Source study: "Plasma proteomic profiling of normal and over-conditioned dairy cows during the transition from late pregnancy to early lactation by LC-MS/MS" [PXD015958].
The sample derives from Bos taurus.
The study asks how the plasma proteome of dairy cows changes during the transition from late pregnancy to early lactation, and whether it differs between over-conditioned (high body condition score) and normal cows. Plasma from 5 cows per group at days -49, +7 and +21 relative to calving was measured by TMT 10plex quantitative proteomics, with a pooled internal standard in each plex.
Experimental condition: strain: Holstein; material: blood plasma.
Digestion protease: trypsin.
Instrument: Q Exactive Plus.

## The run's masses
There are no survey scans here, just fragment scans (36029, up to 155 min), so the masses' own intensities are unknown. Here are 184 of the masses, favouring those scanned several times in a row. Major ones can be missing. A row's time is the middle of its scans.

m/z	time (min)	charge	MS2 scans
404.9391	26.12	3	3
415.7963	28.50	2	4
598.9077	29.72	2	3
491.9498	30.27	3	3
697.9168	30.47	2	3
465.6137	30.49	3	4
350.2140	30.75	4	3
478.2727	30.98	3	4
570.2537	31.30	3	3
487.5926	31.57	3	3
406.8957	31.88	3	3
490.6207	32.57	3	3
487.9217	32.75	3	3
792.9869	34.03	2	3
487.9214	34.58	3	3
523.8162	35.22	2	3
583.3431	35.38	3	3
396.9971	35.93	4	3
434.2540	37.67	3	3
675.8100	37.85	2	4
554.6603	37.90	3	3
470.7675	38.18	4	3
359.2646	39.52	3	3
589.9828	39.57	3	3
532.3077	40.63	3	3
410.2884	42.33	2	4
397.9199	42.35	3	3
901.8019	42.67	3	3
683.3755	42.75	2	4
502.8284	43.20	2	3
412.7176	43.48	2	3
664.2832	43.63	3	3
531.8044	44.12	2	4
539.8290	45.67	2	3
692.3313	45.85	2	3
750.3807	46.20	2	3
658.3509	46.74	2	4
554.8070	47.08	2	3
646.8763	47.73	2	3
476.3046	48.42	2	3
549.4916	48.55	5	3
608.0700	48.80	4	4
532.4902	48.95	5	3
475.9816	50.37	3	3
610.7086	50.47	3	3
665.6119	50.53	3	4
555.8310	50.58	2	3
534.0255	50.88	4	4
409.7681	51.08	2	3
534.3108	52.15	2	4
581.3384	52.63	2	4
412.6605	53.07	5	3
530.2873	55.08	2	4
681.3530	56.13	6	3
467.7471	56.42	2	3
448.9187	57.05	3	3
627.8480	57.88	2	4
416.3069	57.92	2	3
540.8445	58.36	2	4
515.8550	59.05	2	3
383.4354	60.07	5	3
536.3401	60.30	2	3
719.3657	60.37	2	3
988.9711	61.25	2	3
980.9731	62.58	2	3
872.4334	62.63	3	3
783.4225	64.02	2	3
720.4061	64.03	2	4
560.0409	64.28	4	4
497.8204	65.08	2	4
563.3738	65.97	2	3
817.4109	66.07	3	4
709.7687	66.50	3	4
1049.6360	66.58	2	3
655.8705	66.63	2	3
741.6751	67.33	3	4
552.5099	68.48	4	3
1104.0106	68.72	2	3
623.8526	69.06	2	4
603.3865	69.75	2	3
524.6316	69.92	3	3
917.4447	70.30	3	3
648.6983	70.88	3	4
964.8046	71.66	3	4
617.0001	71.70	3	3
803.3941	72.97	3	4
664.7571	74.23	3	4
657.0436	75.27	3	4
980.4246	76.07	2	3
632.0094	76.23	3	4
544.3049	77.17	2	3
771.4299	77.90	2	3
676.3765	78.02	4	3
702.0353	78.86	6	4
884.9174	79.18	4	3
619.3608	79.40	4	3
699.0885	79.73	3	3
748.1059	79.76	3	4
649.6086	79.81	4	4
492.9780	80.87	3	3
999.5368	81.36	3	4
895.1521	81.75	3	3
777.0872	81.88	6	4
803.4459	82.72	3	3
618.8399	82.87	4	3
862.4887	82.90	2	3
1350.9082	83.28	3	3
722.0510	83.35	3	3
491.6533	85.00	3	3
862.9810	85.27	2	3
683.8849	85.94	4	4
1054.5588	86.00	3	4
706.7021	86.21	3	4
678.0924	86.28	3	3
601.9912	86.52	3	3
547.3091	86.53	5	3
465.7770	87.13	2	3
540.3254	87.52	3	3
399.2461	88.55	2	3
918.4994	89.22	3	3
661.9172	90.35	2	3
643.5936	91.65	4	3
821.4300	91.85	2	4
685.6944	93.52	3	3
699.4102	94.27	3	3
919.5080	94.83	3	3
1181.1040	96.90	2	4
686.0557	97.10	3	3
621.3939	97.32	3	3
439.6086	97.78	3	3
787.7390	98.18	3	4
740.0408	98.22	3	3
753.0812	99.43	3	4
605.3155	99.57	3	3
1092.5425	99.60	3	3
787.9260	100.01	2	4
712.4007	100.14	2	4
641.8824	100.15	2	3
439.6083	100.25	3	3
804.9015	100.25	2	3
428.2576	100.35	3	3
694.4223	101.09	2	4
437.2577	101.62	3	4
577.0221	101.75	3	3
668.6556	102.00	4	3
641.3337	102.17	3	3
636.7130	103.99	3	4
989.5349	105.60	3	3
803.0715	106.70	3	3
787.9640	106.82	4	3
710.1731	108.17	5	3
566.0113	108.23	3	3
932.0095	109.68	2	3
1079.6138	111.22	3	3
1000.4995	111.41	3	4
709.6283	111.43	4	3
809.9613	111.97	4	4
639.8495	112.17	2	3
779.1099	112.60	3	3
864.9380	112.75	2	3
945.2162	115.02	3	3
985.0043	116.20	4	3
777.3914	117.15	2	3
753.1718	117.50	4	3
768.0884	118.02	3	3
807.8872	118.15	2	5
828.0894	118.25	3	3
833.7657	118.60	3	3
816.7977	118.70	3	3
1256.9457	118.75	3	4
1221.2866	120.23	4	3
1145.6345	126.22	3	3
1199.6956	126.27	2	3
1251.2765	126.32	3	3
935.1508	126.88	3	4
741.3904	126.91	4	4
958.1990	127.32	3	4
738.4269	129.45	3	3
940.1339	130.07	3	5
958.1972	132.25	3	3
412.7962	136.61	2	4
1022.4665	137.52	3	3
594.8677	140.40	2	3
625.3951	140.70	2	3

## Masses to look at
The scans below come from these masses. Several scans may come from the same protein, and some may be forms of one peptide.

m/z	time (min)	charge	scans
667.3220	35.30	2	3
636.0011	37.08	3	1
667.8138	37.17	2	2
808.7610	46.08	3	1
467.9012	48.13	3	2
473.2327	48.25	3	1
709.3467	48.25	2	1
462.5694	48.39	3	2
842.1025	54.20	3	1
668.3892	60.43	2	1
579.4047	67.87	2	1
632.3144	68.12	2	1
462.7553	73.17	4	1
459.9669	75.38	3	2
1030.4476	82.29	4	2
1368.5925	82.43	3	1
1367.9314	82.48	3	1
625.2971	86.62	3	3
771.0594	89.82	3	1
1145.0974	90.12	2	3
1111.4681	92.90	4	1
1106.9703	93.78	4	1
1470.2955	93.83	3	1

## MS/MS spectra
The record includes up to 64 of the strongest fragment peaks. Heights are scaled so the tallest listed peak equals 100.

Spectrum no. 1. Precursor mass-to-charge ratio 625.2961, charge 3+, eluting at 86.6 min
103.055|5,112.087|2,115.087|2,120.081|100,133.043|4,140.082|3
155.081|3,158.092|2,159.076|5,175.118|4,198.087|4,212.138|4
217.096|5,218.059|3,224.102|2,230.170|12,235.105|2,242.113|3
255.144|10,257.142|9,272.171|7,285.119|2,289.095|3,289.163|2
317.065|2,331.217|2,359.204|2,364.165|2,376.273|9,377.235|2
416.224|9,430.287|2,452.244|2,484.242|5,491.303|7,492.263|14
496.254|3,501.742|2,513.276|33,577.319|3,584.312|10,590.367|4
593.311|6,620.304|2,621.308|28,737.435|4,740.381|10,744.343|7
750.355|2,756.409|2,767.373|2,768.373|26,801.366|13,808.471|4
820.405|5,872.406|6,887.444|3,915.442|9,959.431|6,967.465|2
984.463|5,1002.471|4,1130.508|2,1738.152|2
Ions assigned: Imm-F (120.081), y5 (513.276), b3 (621.308), b4 (768.373), b2 (492.263), y8 (801.366), tag ion (230.170), y2-NH3 (255.144), a4 (740.381), y6 (584.312), b5 (915.442), y5(2+) (257.142), y4 (416.224), y7 (744.343), y2 (272.171), y9 (872.406), a3 (593.311), y10 (959.431), SA internal (159.076), b6-H2O (984.463), FS-H2O internal (217.096), Imm-C(cam) (133.043), y1 (175.118), b6 (1002.471), PGS internal (242.113), GC(cam) internal (218.059), a5 (887.444), PG internal (155.081), y5-NH3 (496.254), AGC(cam) internal (289.095), y3 (359.204), y1-NH3 (158.092), b1 (377.235), Imm-R-NH3 (112.087), FS internal (235.105), b4-H2O (750.355), PGS-H2O internal (224.102), y7-NH3(2+) (364.165)
Call: (tmt)-FDEFFSAGC(cam)APGSPR (0.99)
Apparently also in the isolation window: (tmt)-TVM(ox)ENFVAFVDK(tmt) (3+), giving y1 (376.273), b2 (430.287), y2 (491.303), b3 (577.319), y3 (590.367), y4 (737.435), y5 (808.471), b5 (820.405)

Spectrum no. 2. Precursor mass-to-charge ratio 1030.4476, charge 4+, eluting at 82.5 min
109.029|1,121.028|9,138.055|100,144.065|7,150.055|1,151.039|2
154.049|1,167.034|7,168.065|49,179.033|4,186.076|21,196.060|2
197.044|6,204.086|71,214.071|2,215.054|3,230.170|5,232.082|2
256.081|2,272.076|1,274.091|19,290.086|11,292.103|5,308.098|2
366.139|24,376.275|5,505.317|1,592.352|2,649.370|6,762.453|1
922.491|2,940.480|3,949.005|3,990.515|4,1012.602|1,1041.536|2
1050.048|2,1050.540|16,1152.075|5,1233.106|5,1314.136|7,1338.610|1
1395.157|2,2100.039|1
Ions assigned: HexNAc fragment (138.055), HexNAc (204.086), HexNAc-2H2O (168.065), HexHexNAc (366.139), HexNAc-H2O (186.076), NeuAc-H2O (274.091), Y1(2+) (1050.540), NeuGc-H2O (290.086), Y4(2+) (1314.136), HexNAc fragment (144.065), y4 (649.370), tag ion (230.170), Y2(2+) (1152.075), Y3(2+) (1233.106), NeuAc (292.103), y1 (376.275), Y0(2+) (949.005), Y5(2+) (1395.157), NeuGc (308.098), y6 (922.491), y3 (592.352), y5 (762.453), y2 (505.317)
Call: (tmt)-N(HexNAc4Hex5NeuAc1NeuGc1)SSLC(cam)ALC(cam)IGSEK(tmt) as its M+1 isotope (0.90)

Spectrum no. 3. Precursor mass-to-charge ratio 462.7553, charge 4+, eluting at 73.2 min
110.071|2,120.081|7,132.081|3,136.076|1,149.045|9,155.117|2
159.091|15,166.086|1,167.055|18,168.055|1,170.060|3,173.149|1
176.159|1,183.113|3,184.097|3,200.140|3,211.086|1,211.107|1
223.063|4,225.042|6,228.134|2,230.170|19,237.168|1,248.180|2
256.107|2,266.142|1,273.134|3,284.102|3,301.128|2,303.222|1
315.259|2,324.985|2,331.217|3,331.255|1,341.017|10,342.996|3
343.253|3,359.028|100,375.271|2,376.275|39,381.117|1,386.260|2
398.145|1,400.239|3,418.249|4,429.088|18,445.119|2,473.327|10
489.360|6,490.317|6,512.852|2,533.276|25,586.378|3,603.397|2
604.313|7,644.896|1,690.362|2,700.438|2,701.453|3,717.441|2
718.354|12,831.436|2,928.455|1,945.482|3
Ions assigned: y1 (376.275), b3 (533.276), tag ion (230.170), Imm-W (159.091), b5 (718.354), b4 (604.313), y2 (489.360), b2 (418.249), b2-H2O (400.239), b7 (945.482), b1 (331.217), y3-NH3 (586.378), b6 (831.436), a5 (690.362), y3 (603.397), y4 (717.441), b7-NH3 (928.455), a1 (303.222)
Call: (tmt)-TSDANINWNNLK(tmt) (0.99)

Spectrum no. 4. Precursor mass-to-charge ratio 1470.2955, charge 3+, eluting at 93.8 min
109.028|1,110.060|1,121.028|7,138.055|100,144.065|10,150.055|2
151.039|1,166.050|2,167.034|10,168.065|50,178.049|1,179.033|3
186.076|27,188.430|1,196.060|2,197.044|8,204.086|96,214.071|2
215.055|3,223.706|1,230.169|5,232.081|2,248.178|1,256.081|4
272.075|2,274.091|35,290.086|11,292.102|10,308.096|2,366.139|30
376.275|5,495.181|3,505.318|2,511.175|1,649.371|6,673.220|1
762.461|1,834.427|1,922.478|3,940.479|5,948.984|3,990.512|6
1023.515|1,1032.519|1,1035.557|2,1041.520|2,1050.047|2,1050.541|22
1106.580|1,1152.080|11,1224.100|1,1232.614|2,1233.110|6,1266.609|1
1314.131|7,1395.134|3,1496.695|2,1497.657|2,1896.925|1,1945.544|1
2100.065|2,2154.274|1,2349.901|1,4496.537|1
Ions assigned: HexNAc fragment (138.055), HexNAc (204.086), HexNAc-2H2O (168.065), NeuAc-H2O (274.091), HexHexNAc (366.139), HexNAc-H2O (186.076), Y1(2+) (1050.541), NeuGc-H2O (290.086), Y2(2+) (1152.080), NeuAc (292.102), HexNAc fragment (144.065), Y4(2+) (1314.131), Y3(2+) (1233.110), y4 (649.371), tag ion (230.169), y1 (376.275), y6 (922.478), Y5(2+) (1395.134), Y0(2+) (948.984), NeuGc (308.096), Y1 (2100.065), y2 (505.318), y7 (1035.557), y5 (762.461)
Call: (tmt)-N(HexNAc4Hex5NeuAc2NeuGc1)SSLC(cam)ALC(cam)IGSEK(tmt) (0.90)

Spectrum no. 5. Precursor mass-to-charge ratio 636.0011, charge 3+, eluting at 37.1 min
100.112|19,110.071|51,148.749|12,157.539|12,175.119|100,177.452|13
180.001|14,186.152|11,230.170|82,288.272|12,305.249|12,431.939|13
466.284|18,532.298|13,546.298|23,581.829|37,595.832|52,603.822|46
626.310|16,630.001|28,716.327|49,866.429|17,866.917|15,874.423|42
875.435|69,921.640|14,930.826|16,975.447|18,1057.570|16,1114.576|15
Ions assigned: y1 (175.119), tag ion (230.170), b7(2+) (595.832), y6 (716.327), p-H2O(3+) (630.001), b6(2+) (546.298), b5(2+) (466.284), b12(2+) (866.429)
Call: (tmt)-GTGK(tmt)EC(cam)VPNSNER (0.60) / another sequence or form (0.40)

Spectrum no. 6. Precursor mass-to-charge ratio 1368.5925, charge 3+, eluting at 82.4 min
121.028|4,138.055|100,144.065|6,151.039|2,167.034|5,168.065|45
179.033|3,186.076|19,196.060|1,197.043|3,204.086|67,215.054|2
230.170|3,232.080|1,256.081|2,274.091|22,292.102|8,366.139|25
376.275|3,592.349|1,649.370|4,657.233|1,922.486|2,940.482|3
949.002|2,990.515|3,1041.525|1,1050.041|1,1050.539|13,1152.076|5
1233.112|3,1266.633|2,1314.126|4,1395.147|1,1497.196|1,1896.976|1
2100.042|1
Ions assigned: HexNAc fragment (138.055), HexNAc (204.086), HexNAc-2H2O (168.065), HexHexNAc (366.139), NeuAc-H2O (274.091), HexNAc-H2O (186.076), Y1(2+) (1050.539), NeuAc (292.102), HexNAc fragment (144.065), Y2(2+) (1152.076), Y4(2+) (1314.126), y4 (649.370), Y3(2+) (1233.112), tag ion (230.170), y1 (376.275), Y0(2+) (949.002), y6 (922.486), y9 (1266.633), HexHexNAcNeuAc (657.233), Y5(2+) (1395.147), Y0 (1896.976), y3 (592.349)
Call: (tmt)-N(HexNAc4Hex5NeuAc2)SSLC(cam)ALC(cam)IGSEK(tmt) as its M+2 isotope (0.90)

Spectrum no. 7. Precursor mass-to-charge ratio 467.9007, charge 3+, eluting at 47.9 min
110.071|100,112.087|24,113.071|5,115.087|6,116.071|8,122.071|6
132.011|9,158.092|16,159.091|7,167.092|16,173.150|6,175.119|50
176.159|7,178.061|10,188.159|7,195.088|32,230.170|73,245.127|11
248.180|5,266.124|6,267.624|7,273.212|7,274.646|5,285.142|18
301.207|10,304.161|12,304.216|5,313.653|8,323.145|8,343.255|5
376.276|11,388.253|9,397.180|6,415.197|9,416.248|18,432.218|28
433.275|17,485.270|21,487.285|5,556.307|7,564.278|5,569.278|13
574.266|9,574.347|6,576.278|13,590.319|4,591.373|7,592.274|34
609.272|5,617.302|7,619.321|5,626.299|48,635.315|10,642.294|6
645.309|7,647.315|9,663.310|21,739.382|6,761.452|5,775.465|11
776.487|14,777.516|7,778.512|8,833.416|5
Ions assigned: Imm-H (110.071), tag ion (230.170), y1 (175.119), y5 (626.299), b2 (592.274), GH internal (195.088), y3 (432.218), Imm-R-NH3 (112.087), b3 (663.310), y4(2+) (285.142), y1-NH3 (158.092), GH-CO internal (167.092), y4 (569.278), y2 (304.161), a3 (635.315), b2-H2O (574.266), y3-NH3 (415.197), GHQ internal (323.145), y5(2+) (313.653), Imm-W (159.091), y6 (739.382), HQ internal (266.124), y5-NH3 (609.272), a2 (564.278), b5 (833.416)
Call: (tmt)-W(ox)C(cam)AIGHQER (0.45) / another sequence or form (0.55)

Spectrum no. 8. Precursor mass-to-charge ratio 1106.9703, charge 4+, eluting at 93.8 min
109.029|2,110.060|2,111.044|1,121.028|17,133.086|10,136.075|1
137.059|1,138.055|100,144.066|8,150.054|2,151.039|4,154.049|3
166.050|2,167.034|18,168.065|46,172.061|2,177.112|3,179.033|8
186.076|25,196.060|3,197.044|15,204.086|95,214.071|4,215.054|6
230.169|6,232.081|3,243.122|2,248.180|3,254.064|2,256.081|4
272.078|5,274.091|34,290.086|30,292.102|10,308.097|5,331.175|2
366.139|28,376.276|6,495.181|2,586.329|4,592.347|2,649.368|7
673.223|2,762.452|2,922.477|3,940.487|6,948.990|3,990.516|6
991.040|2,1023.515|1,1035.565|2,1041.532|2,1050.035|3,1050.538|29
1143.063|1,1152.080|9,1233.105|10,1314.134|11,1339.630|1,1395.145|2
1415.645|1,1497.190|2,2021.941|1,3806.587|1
Ions assigned: HexNAc fragment (138.055), HexNAc (204.086), HexNAc-2H2O (168.065), NeuAc-H2O (274.091), NeuGc-H2O (290.086), Y1(2+) (1050.538), HexHexNAc (366.139), HexNAc-H2O (186.076), Y4(2+) (1314.134), NeuAc (292.102), Y3(2+) (1233.105), Y2(2+) (1152.080), HexNAc fragment (144.066), y4 (649.368), tag ion (230.169), y1 (376.276), NeuGc (308.097), y6 (922.477), Y0(2+) (948.990), Y5(2+) (1395.145), y5 (762.452), y3 (592.347), y7 (1035.565)
Call: (tmt)-N(HexNAc4Hex5NeuAc1NeuGc2)SSLC(cam)ALC(cam)IGSEK(tmt) (0.90)

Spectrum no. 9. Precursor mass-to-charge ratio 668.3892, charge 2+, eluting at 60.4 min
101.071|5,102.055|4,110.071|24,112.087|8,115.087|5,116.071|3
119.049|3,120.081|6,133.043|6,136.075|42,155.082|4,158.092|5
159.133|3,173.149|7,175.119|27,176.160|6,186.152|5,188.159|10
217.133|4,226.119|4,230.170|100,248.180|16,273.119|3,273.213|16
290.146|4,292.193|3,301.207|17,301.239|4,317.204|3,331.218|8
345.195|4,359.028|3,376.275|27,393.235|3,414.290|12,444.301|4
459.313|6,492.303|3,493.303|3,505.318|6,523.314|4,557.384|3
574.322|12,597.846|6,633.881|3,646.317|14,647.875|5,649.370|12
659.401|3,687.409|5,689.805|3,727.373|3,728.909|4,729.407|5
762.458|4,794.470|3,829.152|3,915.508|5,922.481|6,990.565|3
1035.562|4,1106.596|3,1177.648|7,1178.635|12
Ions assigned: tag ion (230.170), y1 (376.275), b1 (301.207), a1 (273.213), b2 (414.290), y4 (649.370), b3 (574.322), y6 (922.481), Imm-C(cam) (133.043), y2 (505.318), b4 (687.409), y7 (1035.562), Imm-E (102.055), y5 (762.458)
Call: (tmt)-ALC(cam)IGSEK(tmt) (0.99)

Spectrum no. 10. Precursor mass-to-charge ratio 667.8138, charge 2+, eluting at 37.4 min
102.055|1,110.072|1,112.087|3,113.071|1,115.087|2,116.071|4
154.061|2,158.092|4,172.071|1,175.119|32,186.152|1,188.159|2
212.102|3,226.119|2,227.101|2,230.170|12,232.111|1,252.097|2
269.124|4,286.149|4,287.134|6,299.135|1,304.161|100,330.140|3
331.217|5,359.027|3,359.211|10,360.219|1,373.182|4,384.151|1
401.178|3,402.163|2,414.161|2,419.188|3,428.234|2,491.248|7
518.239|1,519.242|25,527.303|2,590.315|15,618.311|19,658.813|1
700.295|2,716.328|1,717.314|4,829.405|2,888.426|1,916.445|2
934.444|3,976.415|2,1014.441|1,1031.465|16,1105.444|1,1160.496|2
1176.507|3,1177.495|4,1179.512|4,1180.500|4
Ions assigned: y2 (304.161), y1 (175.119), b2 (519.242), b3 (618.311), b7 (1031.465), a3 (590.315), tag ion (230.170), b1 (359.211), a2 (491.248), y2-NH3 (287.134), a1 (331.217), y2-H2O (286.149), y6 (717.314), y1-NH3 (158.092), PN internal (212.102), y3 (419.188), y3-H2O (401.178), Imm-R-NH3 (112.087), PNSN(deam) internal (414.161), b5 (829.405), b6 (916.445), y3-NH3 (402.163), y8 (976.415), b8 (1160.496), y6-NH3 (700.295), p-H2O(2+) (658.813), PNS internal (299.135), Imm-E (102.055), b7-NH3 (1014.441)
Call: (tmt)-EC(cam)VPNSN(deam)ER (0.99)

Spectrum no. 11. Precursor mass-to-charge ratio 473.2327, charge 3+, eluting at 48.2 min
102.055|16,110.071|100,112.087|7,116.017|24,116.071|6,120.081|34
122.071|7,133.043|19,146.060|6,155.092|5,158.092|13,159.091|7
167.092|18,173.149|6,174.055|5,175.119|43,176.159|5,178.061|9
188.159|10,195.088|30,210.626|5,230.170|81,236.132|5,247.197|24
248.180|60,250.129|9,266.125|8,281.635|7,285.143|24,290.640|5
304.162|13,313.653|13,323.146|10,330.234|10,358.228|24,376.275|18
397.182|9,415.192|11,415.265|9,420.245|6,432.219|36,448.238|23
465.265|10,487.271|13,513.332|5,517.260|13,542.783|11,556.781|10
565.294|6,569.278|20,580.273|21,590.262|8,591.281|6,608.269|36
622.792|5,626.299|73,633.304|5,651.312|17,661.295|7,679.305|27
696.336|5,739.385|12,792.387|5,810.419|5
Ions assigned: Imm-H (110.071), tag ion (230.170), y5 (626.299), y1 (175.119), y3 (432.219), b2 (608.269), GH internal (195.088), b3 (679.305), y4(2+) (285.143), b1 (448.238), a2 (580.273), y4 (569.278), Imm-C(cam) (133.043), GH-CO internal (167.092), a3 (651.312), Imm-E (102.055), y5(2+) (313.653), y1-NH3 (158.092), y2 (304.162), y6 (739.385), y3-NH3 (415.192), GHQ internal (323.146), HQ internal (266.125), b2-H2O (590.262), b3-H2O (661.295), Imm-W (159.091), Imm-R-NH3 (112.087), a1 (420.245), b4 (792.387), y7 (810.419)
Call: (tmt)-W(diox)C(cam)AIGHQER (0.90)

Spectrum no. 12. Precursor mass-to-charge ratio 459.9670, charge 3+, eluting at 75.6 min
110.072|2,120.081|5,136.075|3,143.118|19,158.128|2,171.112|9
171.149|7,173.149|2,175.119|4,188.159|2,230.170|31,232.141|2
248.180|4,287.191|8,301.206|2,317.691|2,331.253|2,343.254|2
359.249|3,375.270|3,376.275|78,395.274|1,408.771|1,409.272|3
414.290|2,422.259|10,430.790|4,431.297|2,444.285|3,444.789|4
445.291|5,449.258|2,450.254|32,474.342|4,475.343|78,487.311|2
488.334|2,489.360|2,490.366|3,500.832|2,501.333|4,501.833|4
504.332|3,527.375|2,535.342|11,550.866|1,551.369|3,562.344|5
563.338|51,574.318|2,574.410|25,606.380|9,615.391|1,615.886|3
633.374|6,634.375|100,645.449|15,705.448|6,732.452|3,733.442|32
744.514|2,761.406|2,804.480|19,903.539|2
Ions assigned: b4 (634.375), y2 (475.343), y1 (376.275), b3 (563.338), b5 (733.442), b2 (450.254), tag ion (230.170), y3 (574.410), AV-CO internal (143.118), b6 (804.480), y4 (645.449), a3 (535.342), a2 (422.259), a4 (606.380), AV internal (171.112), b1 (287.191), a5 (705.448), Imm-Y (136.075), y1-NH3 (359.249), y5 (744.514)
Call: (tmt)-GYLAVAVVK(tmt) (0.99)

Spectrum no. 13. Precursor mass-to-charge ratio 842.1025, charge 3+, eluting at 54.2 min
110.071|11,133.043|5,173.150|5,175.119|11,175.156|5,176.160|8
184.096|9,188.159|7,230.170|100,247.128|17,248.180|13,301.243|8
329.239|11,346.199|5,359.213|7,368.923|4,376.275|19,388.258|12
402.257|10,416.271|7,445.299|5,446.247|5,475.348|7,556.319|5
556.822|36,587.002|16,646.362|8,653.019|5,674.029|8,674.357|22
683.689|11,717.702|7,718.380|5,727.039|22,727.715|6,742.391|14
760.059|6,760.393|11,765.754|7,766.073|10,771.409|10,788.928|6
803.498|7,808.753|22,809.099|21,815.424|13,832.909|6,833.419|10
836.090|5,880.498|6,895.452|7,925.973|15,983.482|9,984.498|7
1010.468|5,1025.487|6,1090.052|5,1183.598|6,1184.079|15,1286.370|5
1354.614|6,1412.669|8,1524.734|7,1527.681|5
Ions assigned: tag ion (230.170), b3 (674.357), y1 (376.275), y12(2+) (925.973), b10(2+) (815.424), b4 (771.409), b6 (983.482), a3 (646.362), b1 (359.213), y5 (895.452), y2 (475.348), b13(2+) (1025.487), y6 (1010.468), p-H2O(3+) (836.090), b2 (446.247), Imm-C(cam) (133.043)
Call: (tmt)-ESK(succ)PPDSSK(tmt)DEC(cam)MVK(tmt) (0.90)

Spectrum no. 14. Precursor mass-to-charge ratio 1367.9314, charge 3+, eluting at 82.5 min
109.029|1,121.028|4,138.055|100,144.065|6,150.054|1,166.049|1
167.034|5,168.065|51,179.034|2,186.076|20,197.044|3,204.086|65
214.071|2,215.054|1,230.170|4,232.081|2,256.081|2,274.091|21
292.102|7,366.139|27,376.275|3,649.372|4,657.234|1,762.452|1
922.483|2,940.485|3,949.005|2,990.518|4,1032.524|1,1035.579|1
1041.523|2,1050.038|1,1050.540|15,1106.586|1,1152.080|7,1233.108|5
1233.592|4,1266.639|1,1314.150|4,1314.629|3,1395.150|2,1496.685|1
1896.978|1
Ions assigned: HexNAc fragment (138.055), HexNAc (204.086), HexNAc-2H2O (168.065), HexHexNAc (366.139), NeuAc-H2O (274.091), HexNAc-H2O (186.076), Y1(2+) (1050.540), Y2(2+) (1152.080), NeuAc (292.102), HexNAc fragment (144.065), Y3(2+) (1233.108), y4 (649.372), Y4(2+) (1314.150), tag ion (230.170), y1 (376.275), Y0(2+) (949.005), y6 (922.483), Y5(2+) (1395.150), y9 (1266.639), y5 (762.452), y7 (1035.579), Y0 (1896.978), HexHexNAcNeuAc (657.234)
Call: (tmt)-N(HexNAc4Hex5NeuAc2)SSLC(cam)ALC(cam)IGSEK(tmt) (0.90)

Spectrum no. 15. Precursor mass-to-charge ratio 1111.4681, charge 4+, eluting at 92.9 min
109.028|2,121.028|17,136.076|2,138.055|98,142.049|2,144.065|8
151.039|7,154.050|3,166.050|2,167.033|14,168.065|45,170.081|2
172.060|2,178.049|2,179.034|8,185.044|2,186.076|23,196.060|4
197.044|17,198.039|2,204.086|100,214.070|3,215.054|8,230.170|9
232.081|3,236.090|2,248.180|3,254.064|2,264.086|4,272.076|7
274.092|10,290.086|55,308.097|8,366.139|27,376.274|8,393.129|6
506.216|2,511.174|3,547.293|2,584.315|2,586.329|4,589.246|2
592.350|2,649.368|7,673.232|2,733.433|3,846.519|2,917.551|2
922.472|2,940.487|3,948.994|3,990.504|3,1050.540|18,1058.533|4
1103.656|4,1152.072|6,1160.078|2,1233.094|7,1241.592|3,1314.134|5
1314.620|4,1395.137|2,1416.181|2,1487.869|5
Ions assigned: HexNAc (204.086), HexNAc fragment (138.055), NeuGc-H2O (290.086), HexNAc-2H2O (168.065), HexHexNAc (366.139), HexNAc-H2O (186.076), Y1(2+) (1050.540), NeuAc-H2O (274.092), tag ion (230.170), y1 (376.274), NeuGc (308.097), HexNAc fragment (144.065), y4 (649.368), Y3(2+) (1233.094), Y2(2+) (1152.072), Y4(2+) (1314.134), Y0(2+) (948.994), y6 (922.472), y3 (592.350), Y5(2+) (1395.137)
Call: (tmt)-N(HexNAc4Hex7NeuAc1NeuGc1)SSLC(cam)ALC(cam)IGSEK(tmt) as its M+1 isotope (0.90)

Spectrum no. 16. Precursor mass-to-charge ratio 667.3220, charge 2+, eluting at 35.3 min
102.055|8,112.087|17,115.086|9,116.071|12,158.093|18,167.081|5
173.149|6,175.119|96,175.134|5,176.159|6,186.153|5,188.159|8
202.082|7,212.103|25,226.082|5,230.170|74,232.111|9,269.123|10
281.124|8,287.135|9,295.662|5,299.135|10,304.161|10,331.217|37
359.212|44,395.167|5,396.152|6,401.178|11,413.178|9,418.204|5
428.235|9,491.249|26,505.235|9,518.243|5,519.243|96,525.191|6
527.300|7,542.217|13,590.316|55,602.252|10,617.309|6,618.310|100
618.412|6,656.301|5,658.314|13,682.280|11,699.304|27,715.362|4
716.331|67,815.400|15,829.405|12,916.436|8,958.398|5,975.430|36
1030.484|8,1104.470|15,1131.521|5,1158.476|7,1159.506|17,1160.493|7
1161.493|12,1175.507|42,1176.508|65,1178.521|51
Relative to scan 10, this peptide measures about 0.98 Da lighter. The peaks in common include scan 10's b1, b2, b3, b5, b6, y1 and y2. Shifted by that mass: scan 10's b7 to 1030.484, y3 to 418.204, y6 to 716.331, y8 to 975.430.
Ions assigned: b3 (618.310), y1 (175.119), b2 (519.243), tag ion (230.170), y6 (716.331), a3 (590.316), b1 (359.212), a1 (331.217), y8 (975.430), y6-NH3 (699.304), a2 (491.249), PN internal (212.103), y1-NH3 (158.093), Imm-R-NH3 (112.087), y7 (815.400), p-H2O(2+) (658.314), PNSNE internal (542.217), b5 (829.405), y3-NH3 (401.178), PNS internal (299.135), y2 (304.161), y5-NH3 (602.252), y4 (505.235), PNSN internal (413.178), y2-NH3 (287.135), b6 (916.436), Imm-E (102.055), PNS-H2O internal (281.124), b7 (1030.484), NS internal (202.082), y3 (418.204), y8-NH3 (958.398), b4 (715.362)
Call: (tmt)-EC(cam)VPNSNER (0.99)

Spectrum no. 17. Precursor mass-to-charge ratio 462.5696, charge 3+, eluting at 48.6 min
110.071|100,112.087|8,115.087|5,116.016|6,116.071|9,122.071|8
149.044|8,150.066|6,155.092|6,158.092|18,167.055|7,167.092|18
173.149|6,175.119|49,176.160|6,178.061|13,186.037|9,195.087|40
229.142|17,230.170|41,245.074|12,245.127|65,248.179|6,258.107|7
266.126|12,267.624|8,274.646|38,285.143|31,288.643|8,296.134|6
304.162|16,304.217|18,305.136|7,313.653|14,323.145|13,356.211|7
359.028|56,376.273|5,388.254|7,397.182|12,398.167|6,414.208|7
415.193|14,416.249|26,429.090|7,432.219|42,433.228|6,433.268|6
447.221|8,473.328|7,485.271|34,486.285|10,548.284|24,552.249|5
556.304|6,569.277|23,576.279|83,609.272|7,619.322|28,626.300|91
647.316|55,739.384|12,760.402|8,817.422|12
Relative to scan 11, this peptide measures about 31.99 Da lighter. Shared peaks include that scan's y1, y2, y3, y4, y4(2+), y5, y5(2+) and y6. Moved by the same mass: scan 11's b1 to 416.249, b2 to 576.279, b3 to 647.316, b4 to 760.402.
Ions assigned: Imm-H (110.071), y5 (626.300), b2 (576.279), b3 (647.316), y1 (175.119), y3 (432.219), tag ion (230.170), GH internal (195.087), y4(2+) (285.143), a3 (619.322), b1 (416.249), a2 (548.284), y4 (569.277), GH-CO internal (167.092), y1-NH3 (158.092), y2 (304.162), y3-NH3 (415.193), y5(2+) (313.653), GHQ internal (323.145), y6 (739.384), HQ internal (266.126), b5 (817.422), Imm-R-NH3 (112.087), b4 (760.402), a1 (388.254), y3-H2O (414.208), y5-NH3 (609.272), QE internal (258.107), y4-NH3 (552.249)
Call: (tmt)-WC(cam)AIGHQER (0.99)

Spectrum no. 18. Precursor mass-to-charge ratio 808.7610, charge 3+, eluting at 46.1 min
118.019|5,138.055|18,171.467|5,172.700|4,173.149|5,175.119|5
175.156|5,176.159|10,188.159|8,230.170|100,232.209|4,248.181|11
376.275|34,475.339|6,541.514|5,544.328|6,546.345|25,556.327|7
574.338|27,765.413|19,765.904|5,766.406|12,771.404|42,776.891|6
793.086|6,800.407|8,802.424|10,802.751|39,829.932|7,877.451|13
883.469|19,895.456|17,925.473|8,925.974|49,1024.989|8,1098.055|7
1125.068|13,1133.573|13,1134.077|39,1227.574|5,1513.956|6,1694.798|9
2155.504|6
Relative to scan 13, the neutral mass is about 100.02 Da lighter. Shared peaks include scan 13's y1, y2, y5 and y12(2+). Shifted by that mass, divided by the ion's charge: scan 13's b3 to 574.338, b6 to 883.469, b10(2+) to 765.413.
Ions assigned: tag ion (230.170), y12(2+) (925.974), y9(2+) (771.404), p-H2O(3+) (802.751), y1 (376.275), b3 (574.338), a3 (546.345), b6 (883.469), b10(2+) (765.413), y5 (895.456), y11(2+) (877.451), y4 (766.406), b3-H2O (556.327), b11(2+) (829.932), y2 (475.339)
Call: ESK(tmt)PPDSSK(tmt)DEC(cam)MVK(tmt) (0.99)

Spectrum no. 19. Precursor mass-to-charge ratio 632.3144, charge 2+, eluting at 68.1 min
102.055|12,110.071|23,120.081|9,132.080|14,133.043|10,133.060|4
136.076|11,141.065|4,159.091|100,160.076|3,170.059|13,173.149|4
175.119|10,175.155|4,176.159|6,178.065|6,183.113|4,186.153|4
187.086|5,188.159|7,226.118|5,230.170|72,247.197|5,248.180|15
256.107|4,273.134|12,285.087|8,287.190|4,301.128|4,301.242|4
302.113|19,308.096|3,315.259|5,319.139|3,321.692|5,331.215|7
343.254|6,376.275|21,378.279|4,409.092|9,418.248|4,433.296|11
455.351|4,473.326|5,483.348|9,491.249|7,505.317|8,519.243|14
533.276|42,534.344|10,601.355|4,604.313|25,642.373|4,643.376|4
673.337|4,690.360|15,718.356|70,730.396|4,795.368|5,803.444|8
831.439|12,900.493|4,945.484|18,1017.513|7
Relative to scan 3, the neutral mass is about 584.38 Da lighter. Shared peaks include scan 3's b1, b2, b3, b4, b5, b6 and b7. Moved by the same mass: scan 3's y4 to 133.060 (y1 here).
Ions assigned: Imm-W (159.091), tag ion (230.170), b5 (718.356), b3 (533.276), b4 (604.313), y2-NH3 (302.113), b7 (945.484), a5 (690.360), b6 (831.439), a6 (803.444), b1 (331.215), y1 (133.060), b2 (418.248), y2-H2O (301.128), y2 (319.139)
Call: (tmt)-TSDANINWN (0.99)

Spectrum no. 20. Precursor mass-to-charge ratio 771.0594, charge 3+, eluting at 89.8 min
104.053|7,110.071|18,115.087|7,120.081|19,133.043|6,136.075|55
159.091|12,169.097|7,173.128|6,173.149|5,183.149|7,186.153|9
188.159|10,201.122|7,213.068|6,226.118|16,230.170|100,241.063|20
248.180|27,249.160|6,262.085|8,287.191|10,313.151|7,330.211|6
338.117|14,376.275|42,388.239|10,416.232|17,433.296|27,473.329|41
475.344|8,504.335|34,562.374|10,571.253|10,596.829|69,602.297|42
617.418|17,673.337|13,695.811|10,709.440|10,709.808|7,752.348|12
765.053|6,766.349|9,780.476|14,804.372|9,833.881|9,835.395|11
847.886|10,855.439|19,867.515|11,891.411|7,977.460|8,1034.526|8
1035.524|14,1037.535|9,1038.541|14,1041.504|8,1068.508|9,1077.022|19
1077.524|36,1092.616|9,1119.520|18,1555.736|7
Ions assigned: none
Call: unidentified

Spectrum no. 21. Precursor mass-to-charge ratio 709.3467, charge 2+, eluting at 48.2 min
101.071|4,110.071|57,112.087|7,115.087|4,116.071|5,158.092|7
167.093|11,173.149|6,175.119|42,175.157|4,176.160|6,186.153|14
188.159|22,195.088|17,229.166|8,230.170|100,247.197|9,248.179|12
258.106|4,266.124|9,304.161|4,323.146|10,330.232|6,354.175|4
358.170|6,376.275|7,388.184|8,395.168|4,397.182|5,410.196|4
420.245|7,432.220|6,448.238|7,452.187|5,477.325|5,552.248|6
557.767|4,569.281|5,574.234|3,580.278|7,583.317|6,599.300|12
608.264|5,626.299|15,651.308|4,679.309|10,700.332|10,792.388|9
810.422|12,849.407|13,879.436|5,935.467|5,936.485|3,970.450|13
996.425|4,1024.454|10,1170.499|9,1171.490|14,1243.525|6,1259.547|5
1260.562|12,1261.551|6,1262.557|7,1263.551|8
The same neutral mass as scan 11, at another charge and at about the same time. Recurring here: that scan's b3, b4, y1, y2, y3, y4, y5 and y7.
Ions assigned: tag ion (230.170), Imm-H (110.071), y1 (175.119), y5 (626.299), y8 (970.450), b5 (849.407), y7 (810.422), b3 (679.309), p-H2O(2+) (700.332), GHQ internal (323.146), b4 (792.388), a2 (580.278), Imm-R-NH3 (112.087), y1-NH3 (158.092), b1 (448.238), a1 (420.245), y3 (432.220), y4-NH3 (552.248), GHQE internal (452.187), y4 (569.281), b2 (608.264), a3 (651.308), b7(2+) (557.767), y2 (304.161), HQE internal (395.168), Imm-Q (101.071)
Call: (tmt)-W(diox)C(cam)AIGHQER (0.90)

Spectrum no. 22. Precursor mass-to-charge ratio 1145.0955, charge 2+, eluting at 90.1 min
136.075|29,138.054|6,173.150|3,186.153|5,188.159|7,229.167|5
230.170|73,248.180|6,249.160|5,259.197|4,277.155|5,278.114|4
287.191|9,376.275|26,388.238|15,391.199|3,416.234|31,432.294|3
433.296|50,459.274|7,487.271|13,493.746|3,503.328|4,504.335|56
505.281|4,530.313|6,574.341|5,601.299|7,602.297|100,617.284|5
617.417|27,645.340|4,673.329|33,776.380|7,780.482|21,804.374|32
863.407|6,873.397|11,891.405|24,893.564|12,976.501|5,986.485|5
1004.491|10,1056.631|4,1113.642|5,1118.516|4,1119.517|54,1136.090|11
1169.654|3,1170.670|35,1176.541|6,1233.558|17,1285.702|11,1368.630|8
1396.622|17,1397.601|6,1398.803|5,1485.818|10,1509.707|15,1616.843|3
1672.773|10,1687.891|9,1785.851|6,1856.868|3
Ions assigned: b4 (602.297), tag ion (230.170), y3 (504.335), b9 (1119.517), y2 (433.296), y9 (1170.670), b5 (673.329), b6 (804.374), b2 (416.234), Imm-Y (136.075), y4 (617.417), y1 (376.275), b7 (891.405), y5 (780.482), b12 (1396.622), b11 (1233.558), b13 (1509.707), a2 (388.238), b3 (487.271), y6 (893.564), b7-H2O (873.397), p-H2O(2+) (1136.090), y10 (1285.702), y12 (1485.818), b14 (1672.773), b8 (1004.491), b1 (287.191), y14 (1687.891), a12 (1368.630), a6 (776.380), a3 (459.274), a7 (863.407), b15 (1785.851), b10 (1176.541), YL internal (277.155), a8 (976.501), y8 (1113.642), YL-CO internal (249.160), b8-H2O (986.485), GGY internal (278.114), a1 (259.197), y7 (1056.631), a5 (645.340), y13 (1616.843), GGYL internal (391.199)
Call: (tmt)-GEADAMSLDGGYLYIAGK(tmt) (0.99)

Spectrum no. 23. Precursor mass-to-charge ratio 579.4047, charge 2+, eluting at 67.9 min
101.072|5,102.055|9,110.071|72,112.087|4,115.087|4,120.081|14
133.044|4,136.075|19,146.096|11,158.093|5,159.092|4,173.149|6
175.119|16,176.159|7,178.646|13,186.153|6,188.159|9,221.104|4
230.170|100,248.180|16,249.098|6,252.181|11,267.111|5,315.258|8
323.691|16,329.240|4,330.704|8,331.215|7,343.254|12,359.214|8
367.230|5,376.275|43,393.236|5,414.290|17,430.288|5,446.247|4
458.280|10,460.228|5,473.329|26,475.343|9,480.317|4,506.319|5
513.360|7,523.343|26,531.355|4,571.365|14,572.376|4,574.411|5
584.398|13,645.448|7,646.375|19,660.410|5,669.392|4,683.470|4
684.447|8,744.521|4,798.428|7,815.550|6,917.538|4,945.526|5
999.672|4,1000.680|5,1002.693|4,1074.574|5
Compared with scan 12, this peptide measures about 220.08 Da lighter. Recurring here: that scan's y1, y2, y3, y4 and y5. Shifted by that mass: scan 12's b3 to 343.254 (b1 here), b4 to 414.290 (b2 here), b5 to 513.360 (b3 here), b6 to 584.398 (b4 here).
Ions assigned: tag ion (230.170), y1 (376.275), b2 (414.290), b4 (584.398), b1 (343.254), y2 (475.343), a1 (315.258), y4 (645.448), b3 (513.360), y6 (815.550), y3 (574.411), b5 (683.470), y5 (744.521)
Call: (tmt)-LAVAVVK(tmt) (0.99)

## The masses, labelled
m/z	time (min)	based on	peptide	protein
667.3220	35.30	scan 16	(tmt)-EC(cam)VPNSNER	TF
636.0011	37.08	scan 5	(tmt)-GTGK(tmt)EC(cam)VPNSNER (uncertain)	TF, if the peptide is right
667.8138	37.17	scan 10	(tmt)-EC(cam)VPNSN(deam)ER	TF
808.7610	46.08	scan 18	ESK(tmt)PPDSSK(tmt)DEC(cam)MVK(tmt)	TF
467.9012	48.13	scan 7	(tmt)-W(ox)C(cam)AIGHQER (only a guess)	TF, if the peptide is right
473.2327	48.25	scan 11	(tmt)-W(diox)C(cam)AIGHQER	TF
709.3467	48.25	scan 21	(tmt)-W(diox)C(cam)AIGHQER	TF
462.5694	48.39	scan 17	(tmt)-WC(cam)AIGHQER	TF
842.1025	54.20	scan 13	(tmt)-ESK(succ)PPDSSK(tmt)DEC(cam)MVK(tmt)	TF
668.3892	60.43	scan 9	(tmt)-ALC(cam)IGSEK(tmt)	TF
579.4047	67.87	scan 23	(tmt)-LAVAVVK(tmt)	TF (or a close relative)
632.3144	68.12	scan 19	(tmt)-TSDANINWN	TF
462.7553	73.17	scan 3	(tmt)-TSDANINWNNLK(tmt)	TF
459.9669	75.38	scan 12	(tmt)-GYLAVAVVK(tmt)	TF (or a close relative)
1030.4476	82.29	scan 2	(tmt)-N(HexNAc4Hex5NeuAc1NeuGc1)SSLC(cam)ALC(cam)IGSEK(tmt) as its M+1 isotope	TF
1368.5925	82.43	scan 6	(tmt)-N(HexNAc4Hex5NeuAc2)SSLC(cam)ALC(cam)IGSEK(tmt) as its M+2 isotope	TF
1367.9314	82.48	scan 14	(tmt)-N(HexNAc4Hex5NeuAc2)SSLC(cam)ALC(cam)IGSEK(tmt)	TF
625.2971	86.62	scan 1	(tmt)-FDEFFSAGC(cam)APGSPR	TF
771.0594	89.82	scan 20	not assigned	-
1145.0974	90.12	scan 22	(tmt)-GEADAMSLDGGYLYIAGK(tmt)	TF
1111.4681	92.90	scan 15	(tmt)-N(HexNAc4Hex7NeuAc1NeuGc1)SSLC(cam)ALC(cam)IGSEK(tmt) as its M+1 isotope	TF
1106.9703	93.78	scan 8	(tmt)-N(HexNAc4Hex5NeuAc1NeuGc2)SSLC(cam)ALC(cam)IGSEK(tmt)	TF
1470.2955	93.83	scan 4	(tmt)-N(HexNAc4Hex5NeuAc2NeuGc1)SSLC(cam)ALC(cam)IGSEK(tmt)	TF

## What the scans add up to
- Scans 1, 2, 3, 4, 6, 8, 9, 10, 11, 12, 13, 14, 15, 16, 17, 18, 19, 21, 22 and 23: 11 peptides of Serotransferrin (TF, Q29443). These scans cover residues 351-374, 406-423, 448-468, 499-526 and 531-539 of its 704 residues. 2 of the peptides could also come from a close relative. Scans 5 and 7 may belong here too.